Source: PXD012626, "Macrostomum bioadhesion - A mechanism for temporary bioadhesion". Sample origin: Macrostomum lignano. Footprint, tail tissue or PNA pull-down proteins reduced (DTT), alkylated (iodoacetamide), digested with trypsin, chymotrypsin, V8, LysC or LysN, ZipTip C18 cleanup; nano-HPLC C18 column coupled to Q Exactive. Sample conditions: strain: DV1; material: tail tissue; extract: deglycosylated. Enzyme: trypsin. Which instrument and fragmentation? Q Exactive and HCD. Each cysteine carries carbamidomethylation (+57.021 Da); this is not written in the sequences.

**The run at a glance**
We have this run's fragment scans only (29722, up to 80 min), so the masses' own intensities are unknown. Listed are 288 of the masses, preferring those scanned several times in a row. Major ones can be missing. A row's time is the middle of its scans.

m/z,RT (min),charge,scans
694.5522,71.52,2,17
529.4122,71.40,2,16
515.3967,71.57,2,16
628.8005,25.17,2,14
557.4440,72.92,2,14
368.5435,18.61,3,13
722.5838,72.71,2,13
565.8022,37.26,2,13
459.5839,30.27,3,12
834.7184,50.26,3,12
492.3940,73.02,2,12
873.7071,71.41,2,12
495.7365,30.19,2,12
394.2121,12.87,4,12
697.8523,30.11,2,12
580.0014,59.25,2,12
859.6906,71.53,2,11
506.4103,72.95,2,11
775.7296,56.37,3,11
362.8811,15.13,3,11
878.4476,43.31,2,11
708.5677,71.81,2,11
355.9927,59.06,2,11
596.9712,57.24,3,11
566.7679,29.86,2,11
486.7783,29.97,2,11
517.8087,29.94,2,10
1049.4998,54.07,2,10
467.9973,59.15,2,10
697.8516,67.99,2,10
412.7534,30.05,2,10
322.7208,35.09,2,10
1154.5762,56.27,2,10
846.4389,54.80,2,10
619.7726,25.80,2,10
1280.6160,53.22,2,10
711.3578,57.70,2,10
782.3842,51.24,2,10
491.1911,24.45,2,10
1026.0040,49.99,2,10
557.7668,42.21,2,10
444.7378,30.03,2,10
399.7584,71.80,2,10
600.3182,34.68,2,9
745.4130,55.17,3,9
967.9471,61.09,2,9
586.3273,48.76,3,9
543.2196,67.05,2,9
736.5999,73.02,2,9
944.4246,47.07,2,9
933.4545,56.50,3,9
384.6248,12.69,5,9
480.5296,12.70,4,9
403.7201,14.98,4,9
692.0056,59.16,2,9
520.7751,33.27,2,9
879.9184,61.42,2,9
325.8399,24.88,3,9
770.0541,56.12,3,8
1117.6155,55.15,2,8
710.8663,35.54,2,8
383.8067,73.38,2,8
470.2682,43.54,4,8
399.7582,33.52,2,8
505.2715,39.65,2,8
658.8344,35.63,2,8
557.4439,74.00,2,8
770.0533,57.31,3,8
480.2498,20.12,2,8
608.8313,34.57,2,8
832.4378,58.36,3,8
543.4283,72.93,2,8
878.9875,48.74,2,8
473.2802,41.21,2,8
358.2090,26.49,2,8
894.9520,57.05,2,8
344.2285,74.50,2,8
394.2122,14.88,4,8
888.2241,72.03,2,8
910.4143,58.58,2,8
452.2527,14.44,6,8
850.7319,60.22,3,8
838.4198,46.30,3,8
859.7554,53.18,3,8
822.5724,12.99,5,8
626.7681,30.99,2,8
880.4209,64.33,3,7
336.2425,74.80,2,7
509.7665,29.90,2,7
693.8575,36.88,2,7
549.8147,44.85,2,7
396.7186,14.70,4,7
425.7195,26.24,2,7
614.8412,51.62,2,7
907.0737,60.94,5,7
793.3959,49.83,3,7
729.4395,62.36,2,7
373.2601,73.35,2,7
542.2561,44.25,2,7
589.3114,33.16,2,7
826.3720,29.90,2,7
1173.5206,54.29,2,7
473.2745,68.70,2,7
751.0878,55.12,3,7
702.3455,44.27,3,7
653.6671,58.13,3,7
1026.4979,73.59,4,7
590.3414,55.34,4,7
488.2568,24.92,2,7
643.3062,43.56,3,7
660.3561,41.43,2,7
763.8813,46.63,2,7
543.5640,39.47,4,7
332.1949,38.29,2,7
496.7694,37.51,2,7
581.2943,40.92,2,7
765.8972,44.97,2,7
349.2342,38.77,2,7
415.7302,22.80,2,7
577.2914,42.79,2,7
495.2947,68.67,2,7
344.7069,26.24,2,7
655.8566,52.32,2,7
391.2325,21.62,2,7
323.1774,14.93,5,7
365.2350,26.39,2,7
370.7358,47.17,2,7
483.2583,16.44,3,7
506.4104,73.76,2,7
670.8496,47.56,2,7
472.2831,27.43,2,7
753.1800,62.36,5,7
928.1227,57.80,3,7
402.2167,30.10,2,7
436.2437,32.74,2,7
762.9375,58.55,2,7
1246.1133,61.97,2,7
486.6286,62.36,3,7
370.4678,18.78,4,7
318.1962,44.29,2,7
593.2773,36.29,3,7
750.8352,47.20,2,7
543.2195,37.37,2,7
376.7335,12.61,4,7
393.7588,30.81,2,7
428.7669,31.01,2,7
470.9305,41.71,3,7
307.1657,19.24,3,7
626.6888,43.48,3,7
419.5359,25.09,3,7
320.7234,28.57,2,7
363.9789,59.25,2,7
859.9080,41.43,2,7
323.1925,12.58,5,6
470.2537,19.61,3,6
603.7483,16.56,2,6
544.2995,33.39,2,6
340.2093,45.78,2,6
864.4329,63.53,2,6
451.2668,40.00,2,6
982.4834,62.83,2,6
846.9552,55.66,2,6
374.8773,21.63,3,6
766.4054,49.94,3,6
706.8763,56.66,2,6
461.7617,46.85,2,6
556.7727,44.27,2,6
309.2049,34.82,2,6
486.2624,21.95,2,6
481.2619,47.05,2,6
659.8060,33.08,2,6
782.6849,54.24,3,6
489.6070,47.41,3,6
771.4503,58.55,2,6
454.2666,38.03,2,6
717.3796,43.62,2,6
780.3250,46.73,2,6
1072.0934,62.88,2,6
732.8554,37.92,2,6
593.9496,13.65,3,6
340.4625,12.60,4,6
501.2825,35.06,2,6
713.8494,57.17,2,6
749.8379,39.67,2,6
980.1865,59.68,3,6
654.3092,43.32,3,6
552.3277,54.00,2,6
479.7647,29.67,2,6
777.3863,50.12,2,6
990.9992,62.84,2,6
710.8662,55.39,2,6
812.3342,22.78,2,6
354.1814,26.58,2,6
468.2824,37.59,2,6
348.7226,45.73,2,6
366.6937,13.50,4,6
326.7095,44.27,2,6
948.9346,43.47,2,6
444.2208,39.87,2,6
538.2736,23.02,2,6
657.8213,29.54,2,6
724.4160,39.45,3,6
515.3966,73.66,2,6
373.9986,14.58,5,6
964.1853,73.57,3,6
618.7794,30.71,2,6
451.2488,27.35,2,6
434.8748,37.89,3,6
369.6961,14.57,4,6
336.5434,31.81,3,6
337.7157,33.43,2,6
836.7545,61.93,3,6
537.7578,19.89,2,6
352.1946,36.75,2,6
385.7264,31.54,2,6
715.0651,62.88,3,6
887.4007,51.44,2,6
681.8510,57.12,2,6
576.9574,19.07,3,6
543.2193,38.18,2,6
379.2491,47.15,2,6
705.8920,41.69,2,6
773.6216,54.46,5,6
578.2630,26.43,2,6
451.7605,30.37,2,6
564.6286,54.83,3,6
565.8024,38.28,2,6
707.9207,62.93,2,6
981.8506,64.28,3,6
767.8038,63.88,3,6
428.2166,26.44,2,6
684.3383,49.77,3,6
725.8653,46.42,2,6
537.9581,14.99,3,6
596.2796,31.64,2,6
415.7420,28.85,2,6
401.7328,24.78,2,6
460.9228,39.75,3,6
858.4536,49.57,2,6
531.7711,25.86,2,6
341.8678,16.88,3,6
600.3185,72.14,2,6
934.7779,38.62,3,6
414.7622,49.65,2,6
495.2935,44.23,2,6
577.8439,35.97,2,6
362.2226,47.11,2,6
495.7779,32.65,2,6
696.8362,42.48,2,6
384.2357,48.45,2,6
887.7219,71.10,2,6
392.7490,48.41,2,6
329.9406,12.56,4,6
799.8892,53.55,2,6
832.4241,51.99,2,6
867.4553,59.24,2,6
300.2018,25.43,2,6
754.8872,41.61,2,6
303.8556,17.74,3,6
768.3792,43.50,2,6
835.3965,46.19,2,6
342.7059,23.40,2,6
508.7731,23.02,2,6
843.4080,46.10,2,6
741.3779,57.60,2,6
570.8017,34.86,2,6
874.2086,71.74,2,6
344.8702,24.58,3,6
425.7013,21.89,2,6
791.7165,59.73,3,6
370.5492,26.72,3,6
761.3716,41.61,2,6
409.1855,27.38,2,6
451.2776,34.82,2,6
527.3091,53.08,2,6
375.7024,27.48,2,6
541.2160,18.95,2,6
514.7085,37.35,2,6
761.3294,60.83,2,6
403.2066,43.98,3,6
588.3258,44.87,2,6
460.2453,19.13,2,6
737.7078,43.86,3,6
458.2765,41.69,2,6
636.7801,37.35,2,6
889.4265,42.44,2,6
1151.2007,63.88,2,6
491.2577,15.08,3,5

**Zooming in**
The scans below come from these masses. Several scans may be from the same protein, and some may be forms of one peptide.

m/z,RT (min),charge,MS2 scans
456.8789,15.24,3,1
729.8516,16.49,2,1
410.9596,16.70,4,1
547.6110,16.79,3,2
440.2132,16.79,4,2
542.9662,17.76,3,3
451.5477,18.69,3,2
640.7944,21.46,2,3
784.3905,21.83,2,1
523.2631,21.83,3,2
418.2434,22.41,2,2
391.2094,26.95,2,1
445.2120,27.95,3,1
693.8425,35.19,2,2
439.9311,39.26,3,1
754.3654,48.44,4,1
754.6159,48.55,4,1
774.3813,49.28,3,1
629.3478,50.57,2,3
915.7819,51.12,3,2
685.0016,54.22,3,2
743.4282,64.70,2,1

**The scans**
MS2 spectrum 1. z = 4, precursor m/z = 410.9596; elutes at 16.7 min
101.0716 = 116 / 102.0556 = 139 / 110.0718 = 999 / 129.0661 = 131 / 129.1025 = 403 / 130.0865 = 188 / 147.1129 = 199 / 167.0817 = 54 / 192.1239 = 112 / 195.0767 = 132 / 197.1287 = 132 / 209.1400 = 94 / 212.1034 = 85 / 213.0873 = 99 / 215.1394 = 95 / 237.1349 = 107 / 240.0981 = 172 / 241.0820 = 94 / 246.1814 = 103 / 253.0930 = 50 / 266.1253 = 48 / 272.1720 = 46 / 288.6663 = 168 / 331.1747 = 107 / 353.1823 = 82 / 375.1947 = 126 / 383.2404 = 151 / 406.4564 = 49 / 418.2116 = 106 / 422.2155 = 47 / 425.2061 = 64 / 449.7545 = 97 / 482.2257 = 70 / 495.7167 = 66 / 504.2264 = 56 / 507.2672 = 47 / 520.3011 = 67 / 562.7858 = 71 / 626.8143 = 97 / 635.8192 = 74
Proposed peptide: QEIEQDHQLHHVK, probability 0.99
From: Thymosin beta (BOX15_Mlig018236g1, A0A267EH22)
Annotation:
a1	101.0716
imm(E)	102.0556
imm(H)	110.0718
y1-H2O	129.1025
y1-NH3	130.0865
y1	147.1129
y3^2	192.1239
HV-CO internal	209.1400
HV internal	237.1349
b2-H2O	240.0981
b2-NH3	241.0820
y2	246.1814
DH internal	253.0930
HQ internal	266.1253
b3-H2O	353.1823
y3	383.2404
precursor-H2O^4	406.4564
y7^2	449.7545
b4-H2O	482.2257
b8-H2O^2	495.7167
y8^2	507.2672
y4	520.3011
y9-NH3^2	562.7858
y10-H2O^2	626.8143
y10^2	635.8192

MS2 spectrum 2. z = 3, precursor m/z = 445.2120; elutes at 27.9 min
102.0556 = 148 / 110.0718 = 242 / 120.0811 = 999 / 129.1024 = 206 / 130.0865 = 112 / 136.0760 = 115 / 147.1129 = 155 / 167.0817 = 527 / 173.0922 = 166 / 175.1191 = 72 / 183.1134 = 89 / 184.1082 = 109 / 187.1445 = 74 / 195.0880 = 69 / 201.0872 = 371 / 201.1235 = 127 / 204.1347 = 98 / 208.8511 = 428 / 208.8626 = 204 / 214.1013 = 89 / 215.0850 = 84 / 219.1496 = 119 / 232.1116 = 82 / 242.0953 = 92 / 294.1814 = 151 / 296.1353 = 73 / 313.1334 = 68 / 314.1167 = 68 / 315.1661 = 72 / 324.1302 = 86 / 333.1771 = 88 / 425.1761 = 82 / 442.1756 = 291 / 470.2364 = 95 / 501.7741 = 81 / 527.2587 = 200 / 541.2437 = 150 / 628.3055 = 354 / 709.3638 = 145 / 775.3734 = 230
Proposed peptide: QMAEVFTGHEGK, probability 0.99
From: ATP synthase subunit beta (A0A1I8ILV0)
Annotation:
imm(E)	102.0556
imm(H)	110.0718
imm(F)	120.0811
y1-H2O	129.1024
y1-NH3	130.0865
y1	147.1129
AE-CO internal	173.0922
GH internal	195.0880
AE internal	201.0872
y2	204.1347
a2	232.1116
b2-H2O	242.0953
TGH internal	296.1353
b3-H2O	313.1334
b3-NH3	314.1167
y3-H2O	315.1661
GHE internal	324.1302
y3	333.1771
TGHE internal	425.1761
b4-H2O	442.1756
y4	470.2364
y5	527.2587
b5-H2O	541.2437
y6	628.3055
y7	775.3734

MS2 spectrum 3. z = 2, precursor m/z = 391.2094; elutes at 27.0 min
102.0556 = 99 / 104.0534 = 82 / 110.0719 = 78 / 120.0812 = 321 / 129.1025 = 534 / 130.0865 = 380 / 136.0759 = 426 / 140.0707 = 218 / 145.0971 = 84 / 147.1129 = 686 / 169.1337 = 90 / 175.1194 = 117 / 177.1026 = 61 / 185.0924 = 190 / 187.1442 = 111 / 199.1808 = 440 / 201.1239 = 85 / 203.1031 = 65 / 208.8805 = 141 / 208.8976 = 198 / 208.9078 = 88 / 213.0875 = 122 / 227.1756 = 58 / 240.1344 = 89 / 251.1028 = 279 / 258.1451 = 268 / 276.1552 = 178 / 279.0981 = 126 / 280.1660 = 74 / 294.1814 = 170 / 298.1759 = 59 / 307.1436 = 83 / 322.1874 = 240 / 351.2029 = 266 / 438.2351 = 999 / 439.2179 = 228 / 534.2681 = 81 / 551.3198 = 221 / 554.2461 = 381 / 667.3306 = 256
Proposed peptide: ETISGFK, probability 0.99
From: a variant or close relative of ATP synthase subunit beta (A0A1I8ILV0)
Annotation:
a1	102.0556
imm(F)	120.0812
y1-H2O	129.1025
y1-NH3	130.0865
y1	147.1129
a2	203.1031
b2-H2O	213.0875
ISG-H2O internal	240.1344
ISG internal	258.1451
y2	294.1814
y3	351.2029
y4	438.2351
y5	551.3198

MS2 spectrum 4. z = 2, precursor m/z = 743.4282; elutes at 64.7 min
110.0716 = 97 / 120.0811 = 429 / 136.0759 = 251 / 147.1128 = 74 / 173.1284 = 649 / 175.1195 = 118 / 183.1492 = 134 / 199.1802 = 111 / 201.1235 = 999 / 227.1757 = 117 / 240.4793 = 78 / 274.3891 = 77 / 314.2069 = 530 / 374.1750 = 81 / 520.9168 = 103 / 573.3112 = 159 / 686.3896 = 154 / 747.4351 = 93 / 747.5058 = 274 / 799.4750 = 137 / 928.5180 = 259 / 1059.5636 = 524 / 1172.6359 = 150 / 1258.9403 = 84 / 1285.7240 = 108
Proposed peptide: TVLIMELINNVAR, probability 0.99
From: ATP synthase subunit beta (A0A1I8ILV0)
Annotation:
a2	173.1284
y1	175.1195
LI-CO internal	199.1802
b2	201.1235
LI internal	227.1757
b3	314.2069
IME internal	374.1750
y5	573.3112
y6	686.3896
y7	799.4750
y8	928.5180
y9	1059.5636
y10	1172.6359
y11	1285.7240

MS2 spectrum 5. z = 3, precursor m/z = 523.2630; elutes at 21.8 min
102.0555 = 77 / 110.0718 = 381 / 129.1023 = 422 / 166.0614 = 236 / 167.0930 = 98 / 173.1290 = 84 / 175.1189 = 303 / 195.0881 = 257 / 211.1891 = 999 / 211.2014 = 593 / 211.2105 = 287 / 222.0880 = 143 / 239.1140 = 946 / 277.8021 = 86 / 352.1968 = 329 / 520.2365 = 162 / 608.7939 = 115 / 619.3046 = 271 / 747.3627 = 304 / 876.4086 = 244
Proposed peptide: THLPDKEQVESER, probability 0.99
From: Thymosin beta (BOX15_Mlig018236g1, A0A267EH22)
Annotation:
imm(E)	102.0555
imm(H)	110.0718
y1	175.1189
b2	239.1140
b3	352.1968
y4	520.2365
y10^2	608.7939
y5	619.3046
y6	747.3627
y7	876.4086

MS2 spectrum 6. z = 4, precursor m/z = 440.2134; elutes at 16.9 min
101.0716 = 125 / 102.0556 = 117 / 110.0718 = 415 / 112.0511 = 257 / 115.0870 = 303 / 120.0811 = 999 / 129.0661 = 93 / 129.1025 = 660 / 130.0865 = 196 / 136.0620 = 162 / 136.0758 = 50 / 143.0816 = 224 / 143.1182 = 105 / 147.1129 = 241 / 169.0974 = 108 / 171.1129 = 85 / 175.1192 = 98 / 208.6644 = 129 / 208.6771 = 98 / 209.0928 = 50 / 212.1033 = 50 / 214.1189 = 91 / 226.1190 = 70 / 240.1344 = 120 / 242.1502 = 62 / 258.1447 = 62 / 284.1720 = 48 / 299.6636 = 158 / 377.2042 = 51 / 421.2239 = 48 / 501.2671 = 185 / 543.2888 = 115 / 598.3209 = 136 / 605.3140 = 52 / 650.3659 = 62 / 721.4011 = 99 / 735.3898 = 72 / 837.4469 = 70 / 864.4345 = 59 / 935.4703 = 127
Proposed peptide: FNKDQM(ox)HHVEVTEK, probability 0.90
From: Thymosin beta (BOX15_Mlig018236g1, A0A267EH22)
Annotation:
imm(Q)	101.0716
imm(E)	102.0556
imm(H)	110.0718
imm(F)	120.0811
y1-H2O	129.1025
y1-NH3	130.0865
y1	147.1129
y2-H2O	258.1447
y3	377.2042
y7^2	421.2239
y5	605.3140

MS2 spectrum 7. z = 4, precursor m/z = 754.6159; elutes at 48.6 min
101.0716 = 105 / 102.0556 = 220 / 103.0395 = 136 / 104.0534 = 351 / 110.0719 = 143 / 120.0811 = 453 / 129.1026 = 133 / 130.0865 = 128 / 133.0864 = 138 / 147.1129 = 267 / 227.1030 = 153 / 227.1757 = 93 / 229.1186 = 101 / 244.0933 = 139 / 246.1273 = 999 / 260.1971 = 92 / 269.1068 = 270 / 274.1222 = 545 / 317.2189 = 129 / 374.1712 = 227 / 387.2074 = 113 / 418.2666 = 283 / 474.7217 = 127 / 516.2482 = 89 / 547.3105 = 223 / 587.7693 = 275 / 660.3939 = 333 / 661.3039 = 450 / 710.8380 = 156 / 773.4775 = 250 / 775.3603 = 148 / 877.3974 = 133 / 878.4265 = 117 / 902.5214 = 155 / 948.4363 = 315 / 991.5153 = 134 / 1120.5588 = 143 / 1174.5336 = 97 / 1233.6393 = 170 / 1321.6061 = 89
Proposed peptide: MHASIHAEAPEFVEMSTDQEILETGIK at M+2, probability 0.99
From: ATP synthase subunit beta (A0A1I8ILV0)
Annotation:
imm(Q)	101.0716
imm(E)	102.0556
imm(M)	104.0534
imm(H)	110.0719
imm(F)	120.0811
y1-H2O	129.1026
y1-NH3	130.0865
y1	147.1129
PE internal	227.1030
IL internal	227.1757
VE internal	229.1186
DQ internal	244.0933
y2	260.1971
b2	269.1068
y3	317.2189
PEF internal	374.1712
y4	418.2666
b9^2	474.7217
y5	547.3105
b11^2	587.7693
y6	660.3939
b12^2	661.3039
b13^2	710.8380
y7	773.4775
b14^2	775.3603
b8	877.3974
y8	902.5214
b9	948.4363
b11	1174.5336
b12	1321.6061

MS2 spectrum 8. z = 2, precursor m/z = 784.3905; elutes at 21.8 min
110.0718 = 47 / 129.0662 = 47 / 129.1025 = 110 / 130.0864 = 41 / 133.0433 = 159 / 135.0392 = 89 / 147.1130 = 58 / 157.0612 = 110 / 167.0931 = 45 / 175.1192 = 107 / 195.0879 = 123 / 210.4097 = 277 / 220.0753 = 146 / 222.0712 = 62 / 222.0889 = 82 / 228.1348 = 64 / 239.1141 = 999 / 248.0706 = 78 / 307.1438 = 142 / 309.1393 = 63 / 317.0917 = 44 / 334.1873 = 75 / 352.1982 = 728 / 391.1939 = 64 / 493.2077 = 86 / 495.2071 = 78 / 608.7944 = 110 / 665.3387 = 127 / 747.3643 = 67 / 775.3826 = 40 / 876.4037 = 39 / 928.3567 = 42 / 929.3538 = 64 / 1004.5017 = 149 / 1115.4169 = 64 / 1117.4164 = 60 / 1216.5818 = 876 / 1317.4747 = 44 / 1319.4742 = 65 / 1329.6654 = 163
Same neutral mass as scan 5, in a different charge state and at about the same time. Shared peaks include that scan's b2, b3, y1, y6, y7 and y10^2.
Proposed peptide: THLPDKEQVESER, probability 0.99
From: Thymosin beta (BOX15_Mlig018236g1, A0A267EH22)
Annotation:
imm(H)	110.0718
y1	175.1192
QV internal	228.1348
b2	239.1141
b3-H2O	334.1873
b3	352.1982
y3	391.1939
y10^2	608.7944
y11^2	665.3387
y6	747.3643
precursor-H2O^2	775.3826
y7	876.4037
y8	1004.5017
y10	1216.5818
y11	1329.6654

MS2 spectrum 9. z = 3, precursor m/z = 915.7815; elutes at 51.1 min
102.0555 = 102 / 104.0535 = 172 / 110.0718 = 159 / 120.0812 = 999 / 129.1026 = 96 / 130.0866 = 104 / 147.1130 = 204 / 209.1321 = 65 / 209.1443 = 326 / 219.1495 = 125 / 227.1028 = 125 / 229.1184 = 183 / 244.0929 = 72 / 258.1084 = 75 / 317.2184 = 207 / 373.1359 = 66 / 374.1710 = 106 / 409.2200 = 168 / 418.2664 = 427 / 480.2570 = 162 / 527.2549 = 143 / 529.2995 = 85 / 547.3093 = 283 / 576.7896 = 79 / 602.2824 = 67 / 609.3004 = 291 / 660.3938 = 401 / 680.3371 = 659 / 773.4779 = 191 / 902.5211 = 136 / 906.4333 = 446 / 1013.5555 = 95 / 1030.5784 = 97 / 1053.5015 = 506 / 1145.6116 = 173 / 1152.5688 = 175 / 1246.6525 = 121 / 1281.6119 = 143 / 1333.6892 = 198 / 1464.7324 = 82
Proposed peptide: ASIHAEAPEFVEMSTDQEILETGIK, probability 0.99
From: ATP synthase subunit beta (A0A1I8ILV0)
Annotation:
imm(E)	102.0555
imm(M)	104.0535
imm(H)	110.0718
imm(F)	120.0812
y1-H2O	129.1026
y1-NH3	130.0866
y1	147.1130
PE internal	227.1028
VE internal	229.1184
DQ internal	244.0929
QE internal	258.1084
y3	317.2184
DQE internal	373.1359
PEF internal	374.1710
b4	409.2200
y4	418.2664
b5	480.2570
b10^2	527.2549
y5-H2O	529.2995
y5	547.3093
b11^2	576.7896
PEFVE internal	602.2824
b6	609.3004
y6	660.3938
b7	680.3371
y7	773.4779
y8	902.5211
b9	906.4333
y9-NH3	1013.5555
y9	1030.5784
b10	1053.5015
y10	1145.6116
b11	1152.5688
y11	1246.6525
b12	1281.6119
y12	1333.6892
y13	1464.7324

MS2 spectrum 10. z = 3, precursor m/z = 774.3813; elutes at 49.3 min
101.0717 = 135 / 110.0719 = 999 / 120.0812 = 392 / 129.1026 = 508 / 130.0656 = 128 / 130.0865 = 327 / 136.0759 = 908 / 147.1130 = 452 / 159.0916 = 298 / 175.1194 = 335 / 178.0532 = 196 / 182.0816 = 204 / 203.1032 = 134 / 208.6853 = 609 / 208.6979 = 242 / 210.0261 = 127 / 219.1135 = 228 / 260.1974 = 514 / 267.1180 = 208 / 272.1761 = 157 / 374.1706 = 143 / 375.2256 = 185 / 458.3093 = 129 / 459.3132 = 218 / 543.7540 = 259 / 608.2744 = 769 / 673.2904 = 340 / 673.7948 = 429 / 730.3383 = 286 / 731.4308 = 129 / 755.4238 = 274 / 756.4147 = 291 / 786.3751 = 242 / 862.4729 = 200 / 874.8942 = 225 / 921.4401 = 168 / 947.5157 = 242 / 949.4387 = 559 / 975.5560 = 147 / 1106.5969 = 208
Proposed peptide: TREGNDLYHEMIMTGVVDLK, probability 0.99
From: ATP synthase subunit beta (A0A1I8ILV0)
Annotation:
imm(H)	110.0719
y1-H2O	129.1026
y1-NH3	130.0865
imm(Y)	136.0759
y1	147.1130
y2	260.1974
y3	375.2256
b9^2	543.7540
b10^2	608.2744
b6	673.2904
b11^2	673.7948
b12^2	730.3383
y7	731.4308
b7	786.3751
y8	862.4729
b15^2	874.8942
a8	921.4401
b8	949.4387
y9	975.5560
y10	1106.5969

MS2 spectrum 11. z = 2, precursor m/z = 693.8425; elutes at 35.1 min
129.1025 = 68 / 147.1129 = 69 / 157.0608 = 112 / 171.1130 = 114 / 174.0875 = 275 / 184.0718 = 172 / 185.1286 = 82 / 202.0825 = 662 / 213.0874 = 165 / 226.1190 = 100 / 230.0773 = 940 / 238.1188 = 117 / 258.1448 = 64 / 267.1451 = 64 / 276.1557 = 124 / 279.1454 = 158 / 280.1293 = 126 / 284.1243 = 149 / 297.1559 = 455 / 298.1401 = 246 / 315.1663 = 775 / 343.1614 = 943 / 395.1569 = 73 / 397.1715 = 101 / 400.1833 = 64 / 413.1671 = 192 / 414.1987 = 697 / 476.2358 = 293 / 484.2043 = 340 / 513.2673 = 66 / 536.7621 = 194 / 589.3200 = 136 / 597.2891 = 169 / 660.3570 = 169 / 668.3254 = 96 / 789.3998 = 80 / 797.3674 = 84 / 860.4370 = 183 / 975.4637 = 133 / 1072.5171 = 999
Proposed peptide: NSLPDAEAIAEEK, probability 0.99
From: Thymosin beta (BOX15_Mlig018236g1, A0A267EH22)
Annotation:
y1-H2O	129.1025
y1	147.1129
a2	174.0875
b2-H2O	184.0718
AI internal	185.1286
b2	202.0825
PD internal	213.0874
y2-H2O	258.1448
y2	276.1557
PDA internal	284.1243
b3-H2O	297.1559
b3-NH3	298.1401
b3	315.1663
PDAE internal	413.1671
y4	476.2358
PDAEA internal	484.2043
y10^2	536.7621
y5	589.3200
PDAEAI internal	597.2891
y6	660.3570
y7	789.3998
y8	860.4370
y9	975.4637
y10	1072.5171

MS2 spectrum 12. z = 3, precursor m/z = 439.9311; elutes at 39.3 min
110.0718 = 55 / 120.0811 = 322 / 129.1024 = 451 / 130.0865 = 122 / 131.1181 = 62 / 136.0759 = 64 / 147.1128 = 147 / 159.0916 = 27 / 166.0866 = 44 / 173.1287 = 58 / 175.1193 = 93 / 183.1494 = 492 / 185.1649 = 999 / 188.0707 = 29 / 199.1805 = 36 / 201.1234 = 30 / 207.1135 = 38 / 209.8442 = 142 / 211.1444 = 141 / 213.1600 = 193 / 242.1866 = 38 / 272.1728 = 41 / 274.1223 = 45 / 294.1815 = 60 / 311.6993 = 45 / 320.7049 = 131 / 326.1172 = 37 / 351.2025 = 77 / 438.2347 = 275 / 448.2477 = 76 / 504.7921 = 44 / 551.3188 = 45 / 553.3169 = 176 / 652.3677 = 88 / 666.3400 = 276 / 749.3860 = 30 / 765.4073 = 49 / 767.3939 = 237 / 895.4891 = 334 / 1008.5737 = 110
Proposed peptide: LVPLKDTISGFK, probability 0.99
From: ATP synthase subunit beta (A0A1I8ILV0)
Annotation:
imm(F)	120.0811
y1-H2O	129.1024
y1-NH3	130.0865
y1	147.1128
IS-CO internal	173.1287
PL-CO internal	183.1494
a2	185.1649
IS internal	201.1234
PL internal	211.1444
b2	213.1600
LK internal	242.1866
y2	294.1815
y3	351.2025
y4	438.2347
y8^2	448.2477
y9^2	504.7921
y5	551.3188
y10^2	553.3169
y6	652.3677
y7-H2O	749.3860
y7	767.3939
y8	895.4891
y9	1008.5737

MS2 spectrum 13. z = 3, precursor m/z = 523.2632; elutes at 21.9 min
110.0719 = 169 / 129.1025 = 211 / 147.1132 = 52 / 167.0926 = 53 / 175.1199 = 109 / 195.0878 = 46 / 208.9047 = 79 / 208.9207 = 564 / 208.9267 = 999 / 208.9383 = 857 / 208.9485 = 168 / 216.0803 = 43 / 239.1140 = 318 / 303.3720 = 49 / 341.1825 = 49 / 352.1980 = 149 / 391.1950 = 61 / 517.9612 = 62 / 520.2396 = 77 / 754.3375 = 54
The same precursor as scan 5 and at about the same time. Shared peaks include that scan's b2, b3, y1 and y4.
Proposed peptide: THLPDKEQVESER, probability 0.90
From: Thymosin beta (BOX15_Mlig018236g1, A0A267EH22)
Annotation:
imm(H)	110.0719
y1	175.1199
b2	239.1140
PDK internal	341.1825
b3	352.1980
y3	391.1950
y4	520.2396

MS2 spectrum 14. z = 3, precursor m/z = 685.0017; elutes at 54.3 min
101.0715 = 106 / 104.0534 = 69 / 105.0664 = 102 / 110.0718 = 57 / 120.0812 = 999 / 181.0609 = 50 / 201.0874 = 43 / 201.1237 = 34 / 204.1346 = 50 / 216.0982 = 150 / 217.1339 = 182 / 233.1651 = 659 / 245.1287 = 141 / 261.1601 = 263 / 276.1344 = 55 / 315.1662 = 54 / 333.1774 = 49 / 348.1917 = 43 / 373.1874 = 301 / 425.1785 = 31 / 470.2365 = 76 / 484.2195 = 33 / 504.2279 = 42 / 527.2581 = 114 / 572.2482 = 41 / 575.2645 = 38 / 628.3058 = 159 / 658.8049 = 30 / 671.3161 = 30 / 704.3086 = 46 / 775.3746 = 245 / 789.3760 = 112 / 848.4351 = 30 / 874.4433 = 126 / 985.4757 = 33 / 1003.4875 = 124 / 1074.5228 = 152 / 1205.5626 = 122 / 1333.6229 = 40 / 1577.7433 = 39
Against scan 2, the neutral mass is about 719.37 Da heavier. Recurring here: that scan's y2, y3, y4, y5, y6 and y7.
Proposed peptide: FLSQPFQMAEVFTGHEGK, probability 0.99
From: ATP synthase subunit beta (A0A1I8ILV0)
Annotation:
imm(Q)	101.0715
imm(M)	104.0534
imm(H)	110.0718
imm(F)	120.0812
AE internal	201.0874
LS internal	201.1237
y2	204.1346
SQ internal	216.0982
PF-CO internal	217.1339
a2	233.1651
PF internal	245.1287
b2	261.1601
FQ internal	276.1344
y3-H2O	315.1662
y3	333.1774
b3	348.1917
QPF internal	373.1874
TGHE internal	425.1785
y4	470.2365
PFQM internal	504.2279
y5	527.2581
PFQMA internal	575.2645
y6	628.3058
y12-NH3^2	658.8049
PFQMAE internal	704.3086
y7	775.3746
y14^2	789.3760
b7	848.4351
y8	874.4433
y9-H2O	985.4757
y9	1003.4875
y10	1074.5228
y11	1205.5626
y12	1333.6229
y14	1577.7433

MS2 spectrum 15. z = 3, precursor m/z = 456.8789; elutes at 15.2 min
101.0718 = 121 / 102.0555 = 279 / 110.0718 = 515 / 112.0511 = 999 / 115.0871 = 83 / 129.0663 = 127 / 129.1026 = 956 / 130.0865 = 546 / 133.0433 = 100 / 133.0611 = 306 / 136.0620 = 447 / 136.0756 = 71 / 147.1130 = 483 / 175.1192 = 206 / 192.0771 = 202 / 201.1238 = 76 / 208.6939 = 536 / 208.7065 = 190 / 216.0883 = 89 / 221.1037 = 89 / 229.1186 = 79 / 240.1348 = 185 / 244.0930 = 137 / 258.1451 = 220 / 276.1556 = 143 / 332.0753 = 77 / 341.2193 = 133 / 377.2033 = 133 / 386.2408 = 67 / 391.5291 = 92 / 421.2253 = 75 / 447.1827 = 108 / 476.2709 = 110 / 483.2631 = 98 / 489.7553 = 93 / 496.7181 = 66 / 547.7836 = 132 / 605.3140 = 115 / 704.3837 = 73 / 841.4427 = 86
Against scan 6, the neutral mass is about 389.21 Da lighter. The peaks in common include that scan's y1, y3, y5 and y7^2.
Proposed peptide: DQM(ox)HHVEVTEK, probability 0.99
From: Thymosin beta (BOX15_Mlig018236g1, A0A267EH22)
Annotation:
imm(Q)	101.0718
imm(E)	102.0555
imm(H)	110.0718
y1-H2O	129.1026
y1-NH3	130.0865
y1	147.1130
b2	244.0930
y2-H2O	258.1451
y2	276.1556
y3	377.2033
y7^2	421.2253
b7^2	447.1827
y4	476.2709
y8^2	489.7553
b8^2	496.7181
y5	605.3140
y6	704.3837
y7	841.4427

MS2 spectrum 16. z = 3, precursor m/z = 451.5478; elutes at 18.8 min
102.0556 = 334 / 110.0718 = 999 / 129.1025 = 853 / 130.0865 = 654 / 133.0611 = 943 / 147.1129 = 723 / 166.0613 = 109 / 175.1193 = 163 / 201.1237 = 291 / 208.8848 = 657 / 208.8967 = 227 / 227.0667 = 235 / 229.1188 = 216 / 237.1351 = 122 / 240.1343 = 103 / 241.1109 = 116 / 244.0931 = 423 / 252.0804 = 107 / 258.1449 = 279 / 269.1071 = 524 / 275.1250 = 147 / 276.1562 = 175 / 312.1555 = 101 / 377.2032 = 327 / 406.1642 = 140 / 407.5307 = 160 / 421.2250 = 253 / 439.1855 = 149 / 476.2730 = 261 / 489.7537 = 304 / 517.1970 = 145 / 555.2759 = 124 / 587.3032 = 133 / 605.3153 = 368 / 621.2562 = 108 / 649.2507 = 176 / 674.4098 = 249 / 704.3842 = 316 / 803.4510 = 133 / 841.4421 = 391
Compared with scan 15, this peptide measures about 15.99 Da lighter. Recurring here: scan 15's y2, y3, y4, y5, y6, y7, y7^2 and y8^2. Shifted by that mass, divided by the ion's charge: that scan's b7^2 to 439.1855.
Proposed peptide: DQMHHVEVTEK, probability 0.99
From: Thymosin beta (BOX15_Mlig018236g1, A0A267EH22)
Annotation:
imm(E)	102.0556
imm(H)	110.0718
y1-H2O	129.1025
y1-NH3	130.0865
y1	147.1129
VT internal	201.1237
b2-NH3	227.0667
VE internal	229.1188
HV internal	237.1351
MH-CO internal	241.1109
b2	244.0931
y2-H2O	258.1449
MH internal	269.1071
HH internal	275.1250
y2	276.1562
y3	377.2032
MHH internal	406.1642
y7^2	421.2250
b7^2	439.1855
y4	476.2730
y8^2	489.7537
y9^2	555.2759
y5-H2O	587.3032
y5	605.3153
a5	621.2562
b5	649.2507
y6	704.3842
y7	841.4421

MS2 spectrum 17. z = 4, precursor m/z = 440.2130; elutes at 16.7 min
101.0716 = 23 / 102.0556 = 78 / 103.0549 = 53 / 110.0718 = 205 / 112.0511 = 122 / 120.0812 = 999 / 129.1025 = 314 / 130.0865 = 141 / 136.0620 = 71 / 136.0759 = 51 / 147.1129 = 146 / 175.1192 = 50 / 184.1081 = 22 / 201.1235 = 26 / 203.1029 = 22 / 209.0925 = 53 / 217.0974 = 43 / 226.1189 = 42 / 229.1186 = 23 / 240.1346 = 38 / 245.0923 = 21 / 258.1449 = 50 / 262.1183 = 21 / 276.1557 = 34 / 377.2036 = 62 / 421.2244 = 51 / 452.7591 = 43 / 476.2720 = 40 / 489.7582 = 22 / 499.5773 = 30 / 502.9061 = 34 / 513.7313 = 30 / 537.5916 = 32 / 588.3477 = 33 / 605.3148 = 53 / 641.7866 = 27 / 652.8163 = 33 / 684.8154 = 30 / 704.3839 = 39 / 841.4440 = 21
The same precursor as scan 6 and at about the same time. The peaks in common include that scan's y1, y3, y5 and y7^2.
Proposed peptide: FNKDQM(ox)HHVEVTEK, probability 0.99
From: Thymosin beta (BOX15_Mlig018236g1, A0A267EH22)
Annotation:
imm(Q)	101.0716
imm(E)	102.0556
imm(H)	110.0718
imm(F)	120.0812
y1-H2O	129.1025
y1-NH3	130.0865
y1	147.1129
VT internal	201.1235
VE internal	229.1186
b2-NH3	245.0923
y2-H2O	258.1449
b2	262.1183
y2	276.1557
y3	377.2036
y7^2	421.2244
y4	476.2720
y8^2	489.7582
y12^3	499.5773
y13^3	537.5916
y5	605.3148
b10^2	641.7866
y11-CH4SO^2	652.8163
y11^2	684.8154
y6	704.3839
y7	841.4440

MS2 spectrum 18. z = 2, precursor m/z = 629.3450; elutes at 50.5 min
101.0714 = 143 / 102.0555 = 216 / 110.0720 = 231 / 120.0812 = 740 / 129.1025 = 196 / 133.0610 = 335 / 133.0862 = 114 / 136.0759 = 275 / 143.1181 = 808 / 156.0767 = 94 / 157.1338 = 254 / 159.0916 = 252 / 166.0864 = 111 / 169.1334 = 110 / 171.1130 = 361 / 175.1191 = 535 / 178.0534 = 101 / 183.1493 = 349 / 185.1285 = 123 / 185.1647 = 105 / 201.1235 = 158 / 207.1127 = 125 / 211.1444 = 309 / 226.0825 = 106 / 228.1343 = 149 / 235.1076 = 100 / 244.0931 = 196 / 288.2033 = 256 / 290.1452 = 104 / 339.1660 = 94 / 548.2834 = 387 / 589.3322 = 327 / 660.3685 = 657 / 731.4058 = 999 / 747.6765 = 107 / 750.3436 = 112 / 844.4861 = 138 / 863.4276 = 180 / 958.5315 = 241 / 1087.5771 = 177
Proposed peptide: GIENLAASLVDR, probability 0.99
From: RNA helicase (BOX15_Mlig008009g1, A0A267ERU7)
Annotation:
imm(E)	102.0555
a2	143.1181
LA-CO internal	157.1338
b2	171.1130
y1	175.1191
LA internal	185.1285
SL internal	201.1235
EN-H2O internal	226.0825
NL internal	228.1343
EN internal	244.0931
y2	290.1452
y5	589.3322
y6	660.3685
y7	731.4058
y8	844.4861
y9	958.5315
y10	1087.5771

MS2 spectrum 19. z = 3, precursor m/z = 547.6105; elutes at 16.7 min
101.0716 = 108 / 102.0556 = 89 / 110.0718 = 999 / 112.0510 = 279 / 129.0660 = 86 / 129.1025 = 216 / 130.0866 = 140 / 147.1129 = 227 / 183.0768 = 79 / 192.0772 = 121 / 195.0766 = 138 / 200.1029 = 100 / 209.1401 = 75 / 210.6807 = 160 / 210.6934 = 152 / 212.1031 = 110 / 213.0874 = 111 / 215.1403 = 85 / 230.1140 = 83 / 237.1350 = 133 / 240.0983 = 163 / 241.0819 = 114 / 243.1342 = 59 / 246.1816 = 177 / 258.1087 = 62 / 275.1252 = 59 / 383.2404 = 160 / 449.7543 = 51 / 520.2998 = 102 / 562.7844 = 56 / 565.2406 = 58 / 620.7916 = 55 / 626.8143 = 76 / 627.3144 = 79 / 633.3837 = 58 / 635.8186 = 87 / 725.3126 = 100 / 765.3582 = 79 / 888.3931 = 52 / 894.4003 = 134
Same neutral mass as scan 1, at another charge and at about the same time. The peaks in common include scan 1's y1, y2, y3, y4, y7^2 and y10^2.
Proposed peptide: QEIEQDHQLHHVK, probability 0.99
From: Thymosin beta (BOX15_Mlig018236g1, A0A267EH22)
Annotation:
a1	101.0716
imm(E)	102.0556
imm(H)	110.0718
y1-H2O	129.1025
y1-NH3	130.0866
y1	147.1129
HV-CO internal	209.1401
EI-CO internal	215.1403
a2	230.1140
HV internal	237.1350
b2-H2O	240.0983
b2-NH3	241.0819
EI internal	243.1342
y2	246.1816
b2	258.1087
HH internal	275.1252
y3	383.2404
y7^2	449.7543
y4	520.2998
y9-NH3^2	562.7844
b10-H2O^2	620.7916
y10-H2O^2	626.8143
y10-H2O^2 iso1	627.3144
y5	633.3837
y10^2	635.8186
b6-H2O	725.3126

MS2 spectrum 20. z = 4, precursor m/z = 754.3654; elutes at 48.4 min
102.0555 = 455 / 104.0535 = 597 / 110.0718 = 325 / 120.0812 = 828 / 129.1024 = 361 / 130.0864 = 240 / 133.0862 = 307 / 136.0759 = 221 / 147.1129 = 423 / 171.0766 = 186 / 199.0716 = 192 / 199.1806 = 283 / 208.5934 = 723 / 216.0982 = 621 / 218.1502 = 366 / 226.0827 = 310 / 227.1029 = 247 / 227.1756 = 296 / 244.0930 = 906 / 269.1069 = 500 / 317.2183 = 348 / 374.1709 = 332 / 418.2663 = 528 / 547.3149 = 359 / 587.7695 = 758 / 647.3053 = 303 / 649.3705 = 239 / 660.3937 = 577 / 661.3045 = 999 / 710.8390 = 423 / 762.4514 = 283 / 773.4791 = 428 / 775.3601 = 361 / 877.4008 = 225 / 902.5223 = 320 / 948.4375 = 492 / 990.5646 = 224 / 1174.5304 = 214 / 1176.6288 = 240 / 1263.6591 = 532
Proposed peptide: MHASIHAEAPEFVEMSTDQEILETGIK at M+1, probability 0.99
From: ATP synthase subunit beta (A0A1I8ILV0)
Annotation:
imm(E)	102.0555
imm(M)	104.0535
imm(H)	110.0718
imm(F)	120.0812
y1-H2O	129.1024
y1-NH3	130.0864
y1	147.1129
IL-CO internal	199.1806
DQ-CO internal	216.0982
PE internal	227.1029
IL internal	227.1756
DQ internal	244.0930
b2	269.1069
y3	317.2183
PEF internal	374.1709
y4	418.2663
y5	547.3149
b11^2	587.7695
y6	660.3937
b12^2	661.3045
b13^2	710.8390
y7	773.4791
b14^2	775.3601
b8	877.4008
y8	902.5223
b9	948.4375
b11	1174.5304

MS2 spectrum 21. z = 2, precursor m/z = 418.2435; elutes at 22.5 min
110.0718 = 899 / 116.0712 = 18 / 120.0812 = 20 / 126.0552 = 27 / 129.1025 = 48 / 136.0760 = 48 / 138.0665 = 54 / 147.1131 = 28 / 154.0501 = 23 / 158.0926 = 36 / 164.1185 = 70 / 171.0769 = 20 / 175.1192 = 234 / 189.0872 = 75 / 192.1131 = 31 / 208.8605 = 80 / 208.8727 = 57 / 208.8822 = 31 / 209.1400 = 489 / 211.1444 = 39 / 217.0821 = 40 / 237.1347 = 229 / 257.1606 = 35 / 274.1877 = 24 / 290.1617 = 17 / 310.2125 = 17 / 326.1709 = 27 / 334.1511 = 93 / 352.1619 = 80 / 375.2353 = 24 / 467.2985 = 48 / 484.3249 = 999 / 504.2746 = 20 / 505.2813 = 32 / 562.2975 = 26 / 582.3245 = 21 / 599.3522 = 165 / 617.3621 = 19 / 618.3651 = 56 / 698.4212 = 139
Proposed peptide: HVDPLVR, probability 0.99
From: Thymosin beta (BOX15_Mlig018236g1, A0A267EH22)
Annotation:
imm(H)	110.0718
y1-NH3	158.0926
y1	175.1192
a2	209.1400
PL internal	211.1444
b2	237.1347
y2-NH3	257.1606
y2	274.1877
PLV internal	310.2125
DPL internal	326.1709
b3-H2O	334.1511
b3	352.1619
y4-NH3	467.2985
y4	484.3249
b5	562.2975
y5-NH3	582.3245
y5	599.3522
y6	698.4212

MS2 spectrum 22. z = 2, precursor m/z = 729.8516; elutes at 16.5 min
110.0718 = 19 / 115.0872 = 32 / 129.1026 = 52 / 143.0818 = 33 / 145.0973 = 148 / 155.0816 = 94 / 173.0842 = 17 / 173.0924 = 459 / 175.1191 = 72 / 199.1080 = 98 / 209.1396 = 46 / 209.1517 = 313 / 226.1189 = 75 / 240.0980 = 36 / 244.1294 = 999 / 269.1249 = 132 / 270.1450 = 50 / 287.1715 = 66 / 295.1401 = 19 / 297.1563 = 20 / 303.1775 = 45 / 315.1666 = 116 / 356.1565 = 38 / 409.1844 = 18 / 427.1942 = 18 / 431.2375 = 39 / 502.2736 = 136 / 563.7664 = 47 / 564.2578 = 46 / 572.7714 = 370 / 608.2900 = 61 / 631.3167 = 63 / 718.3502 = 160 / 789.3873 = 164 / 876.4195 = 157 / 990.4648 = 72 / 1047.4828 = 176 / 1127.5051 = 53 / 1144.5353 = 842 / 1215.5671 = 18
Proposed peptide: TAAAPGNSASEAQQR, probability 0.99
From: Protein kinase domain-containing protein (A0A1I8I366)
Annotation:
AA-CO internal	115.0872
AA internal	143.0818
a2	145.0973
b2-H2O	155.0816
b2	173.0924
y1	175.1191
b3-H2O	226.1189
b3	244.1294
PGN internal	269.1249
a4	287.1715
b4-H2O	297.1563
y2	303.1775
b4	315.1666
PGNS internal	356.1565
PGNSA internal	427.1942
y3	431.2375
y4	502.2736
y11-H2O^2	563.7664
y11-NH3^2	564.2578
y11^2	572.7714
y12^2	608.2900
y5	631.3167
y6	718.3502
y7	789.3873
y8	876.4195
y9	990.4648
y10	1047.4828
y11-NH3	1127.5051
y11	1144.5353
y12	1215.5671

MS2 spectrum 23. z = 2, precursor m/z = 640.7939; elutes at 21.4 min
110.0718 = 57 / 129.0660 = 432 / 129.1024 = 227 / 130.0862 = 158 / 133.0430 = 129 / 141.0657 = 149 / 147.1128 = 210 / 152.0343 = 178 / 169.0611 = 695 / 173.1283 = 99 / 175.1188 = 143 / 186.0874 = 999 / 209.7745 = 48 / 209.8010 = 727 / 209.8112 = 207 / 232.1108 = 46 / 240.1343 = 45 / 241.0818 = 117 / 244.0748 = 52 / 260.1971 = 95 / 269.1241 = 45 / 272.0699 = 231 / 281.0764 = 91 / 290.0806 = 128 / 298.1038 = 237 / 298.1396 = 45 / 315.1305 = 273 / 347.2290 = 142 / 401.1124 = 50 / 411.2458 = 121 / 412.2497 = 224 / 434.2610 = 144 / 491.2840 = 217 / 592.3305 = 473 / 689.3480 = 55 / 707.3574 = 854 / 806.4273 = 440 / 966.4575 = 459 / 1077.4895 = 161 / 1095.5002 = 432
Proposed peptide: GQECVDTGSSIK, probability 0.99
From: ATP synthase subunit beta (A0A1I8ILV0)
Annotation:
y1-H2O	129.1024
y1-NH3	130.0862
imm(C(cam))	133.0430
y1	147.1128
b2-NH3	169.0611
b2	186.0874
y2	260.1971
EC-H2O internal	272.0699
EC internal	290.0806
b3-NH3	298.1038
b3	315.1305
y3	347.2290
y4	434.2610
y5	491.2840
y6	592.3305
y7-H2O	689.3480
y7	707.3574
y8	806.4273
y9	966.4575
y10-H2O	1077.4895
y10	1095.5002

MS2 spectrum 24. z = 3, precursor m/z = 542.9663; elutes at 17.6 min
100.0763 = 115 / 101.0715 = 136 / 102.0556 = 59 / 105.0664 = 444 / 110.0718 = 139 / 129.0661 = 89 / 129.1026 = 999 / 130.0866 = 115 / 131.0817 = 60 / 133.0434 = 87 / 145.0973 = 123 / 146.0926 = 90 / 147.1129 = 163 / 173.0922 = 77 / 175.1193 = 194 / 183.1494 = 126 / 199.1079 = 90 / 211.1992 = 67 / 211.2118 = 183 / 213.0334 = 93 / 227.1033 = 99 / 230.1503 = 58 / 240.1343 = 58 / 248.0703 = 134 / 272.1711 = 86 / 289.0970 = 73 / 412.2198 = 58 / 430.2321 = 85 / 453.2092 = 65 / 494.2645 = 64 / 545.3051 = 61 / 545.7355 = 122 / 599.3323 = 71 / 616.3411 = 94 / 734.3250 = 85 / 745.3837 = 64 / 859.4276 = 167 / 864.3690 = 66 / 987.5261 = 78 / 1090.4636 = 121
Proposed peptide: no peptide assigned

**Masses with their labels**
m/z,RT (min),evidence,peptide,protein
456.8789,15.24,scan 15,DQM(ox)HHVEVTEK,Thymosin beta (A0A267EH22)
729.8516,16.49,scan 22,TAAAPGNSASEAQQR,Protein kinase domain-containing protein (A0A1I8I366)
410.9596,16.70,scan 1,QEIEQDHQLHHVK,Thymosin beta (A0A267EH22)
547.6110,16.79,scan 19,QEIEQDHQLHHVK,Thymosin beta (A0A267EH22)
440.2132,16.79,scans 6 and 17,FNKDQM(ox)HHVEVTEK,Thymosin beta (A0A267EH22)
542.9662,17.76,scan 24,no label,-
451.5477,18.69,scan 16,DQMHHVEVTEK,Thymosin beta (A0A267EH22)
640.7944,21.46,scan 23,GQECVDTGSSIK,ATP synthase subunit beta (A0A1I8ILV0)
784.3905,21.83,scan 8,THLPDKEQVESER,Thymosin beta (A0A267EH22)
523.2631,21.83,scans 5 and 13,THLPDKEQVESER,Thymosin beta (A0A267EH22)
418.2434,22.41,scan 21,HVDPLVR,Thymosin beta (A0A267EH22)
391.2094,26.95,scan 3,ETISGFK,a variant or close relative of ATP synthase subunit beta (A0A1I8ILV0)
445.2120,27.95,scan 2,QMAEVFTGHEGK,ATP synthase subunit beta (A0A1I8ILV0)
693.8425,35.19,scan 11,NSLPDAEAIAEEK,Thymosin beta (A0A267EH22)
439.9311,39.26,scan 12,LVPLKDTISGFK,ATP synthase subunit beta (A0A1I8ILV0)
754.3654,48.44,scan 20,MHASIHAEAPEFVEMSTDQEILETGIK at M+1,ATP synthase subunit beta (A0A1I8ILV0)
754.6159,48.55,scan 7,MHASIHAEAPEFVEMSTDQEILETGIK at M+2,ATP synthase subunit beta (A0A1I8ILV0)
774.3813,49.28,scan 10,TREGNDLYHEMIMTGVVDLK,ATP synthase subunit beta (A0A1I8ILV0)
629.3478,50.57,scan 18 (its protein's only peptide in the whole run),GIENLAASLVDR,RNA helicase (A0A267ERU7) (rests on one peptide)
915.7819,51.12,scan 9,ASIHAEAPEFVEMSTDQEILETGIK,ATP synthase subunit beta (A0A1I8ILV0)
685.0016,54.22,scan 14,FLSQPFQMAEVFTGHEGK,ATP synthase subunit beta (A0A1I8ILV0)
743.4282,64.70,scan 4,TVLIMELINNVAR,ATP synthase subunit beta (A0A1I8ILV0)

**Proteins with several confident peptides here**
- Scans 1, 5, 6, 8, 11, 13, 15, 16, 17, 19 and 21: 6 peptides of Thymosin beta (BOX15_Mlig018236g1, A0A267EH22). These scans cover residues 14-40, 47-59 and 93-112 of its 118 residues.
- Scans 2, 3, 4, 7, 9, 10, 12, 14, 20 and 23: 9 peptides of ATP synthase subunit beta (A0A1I8ILV0) or of its close relatives.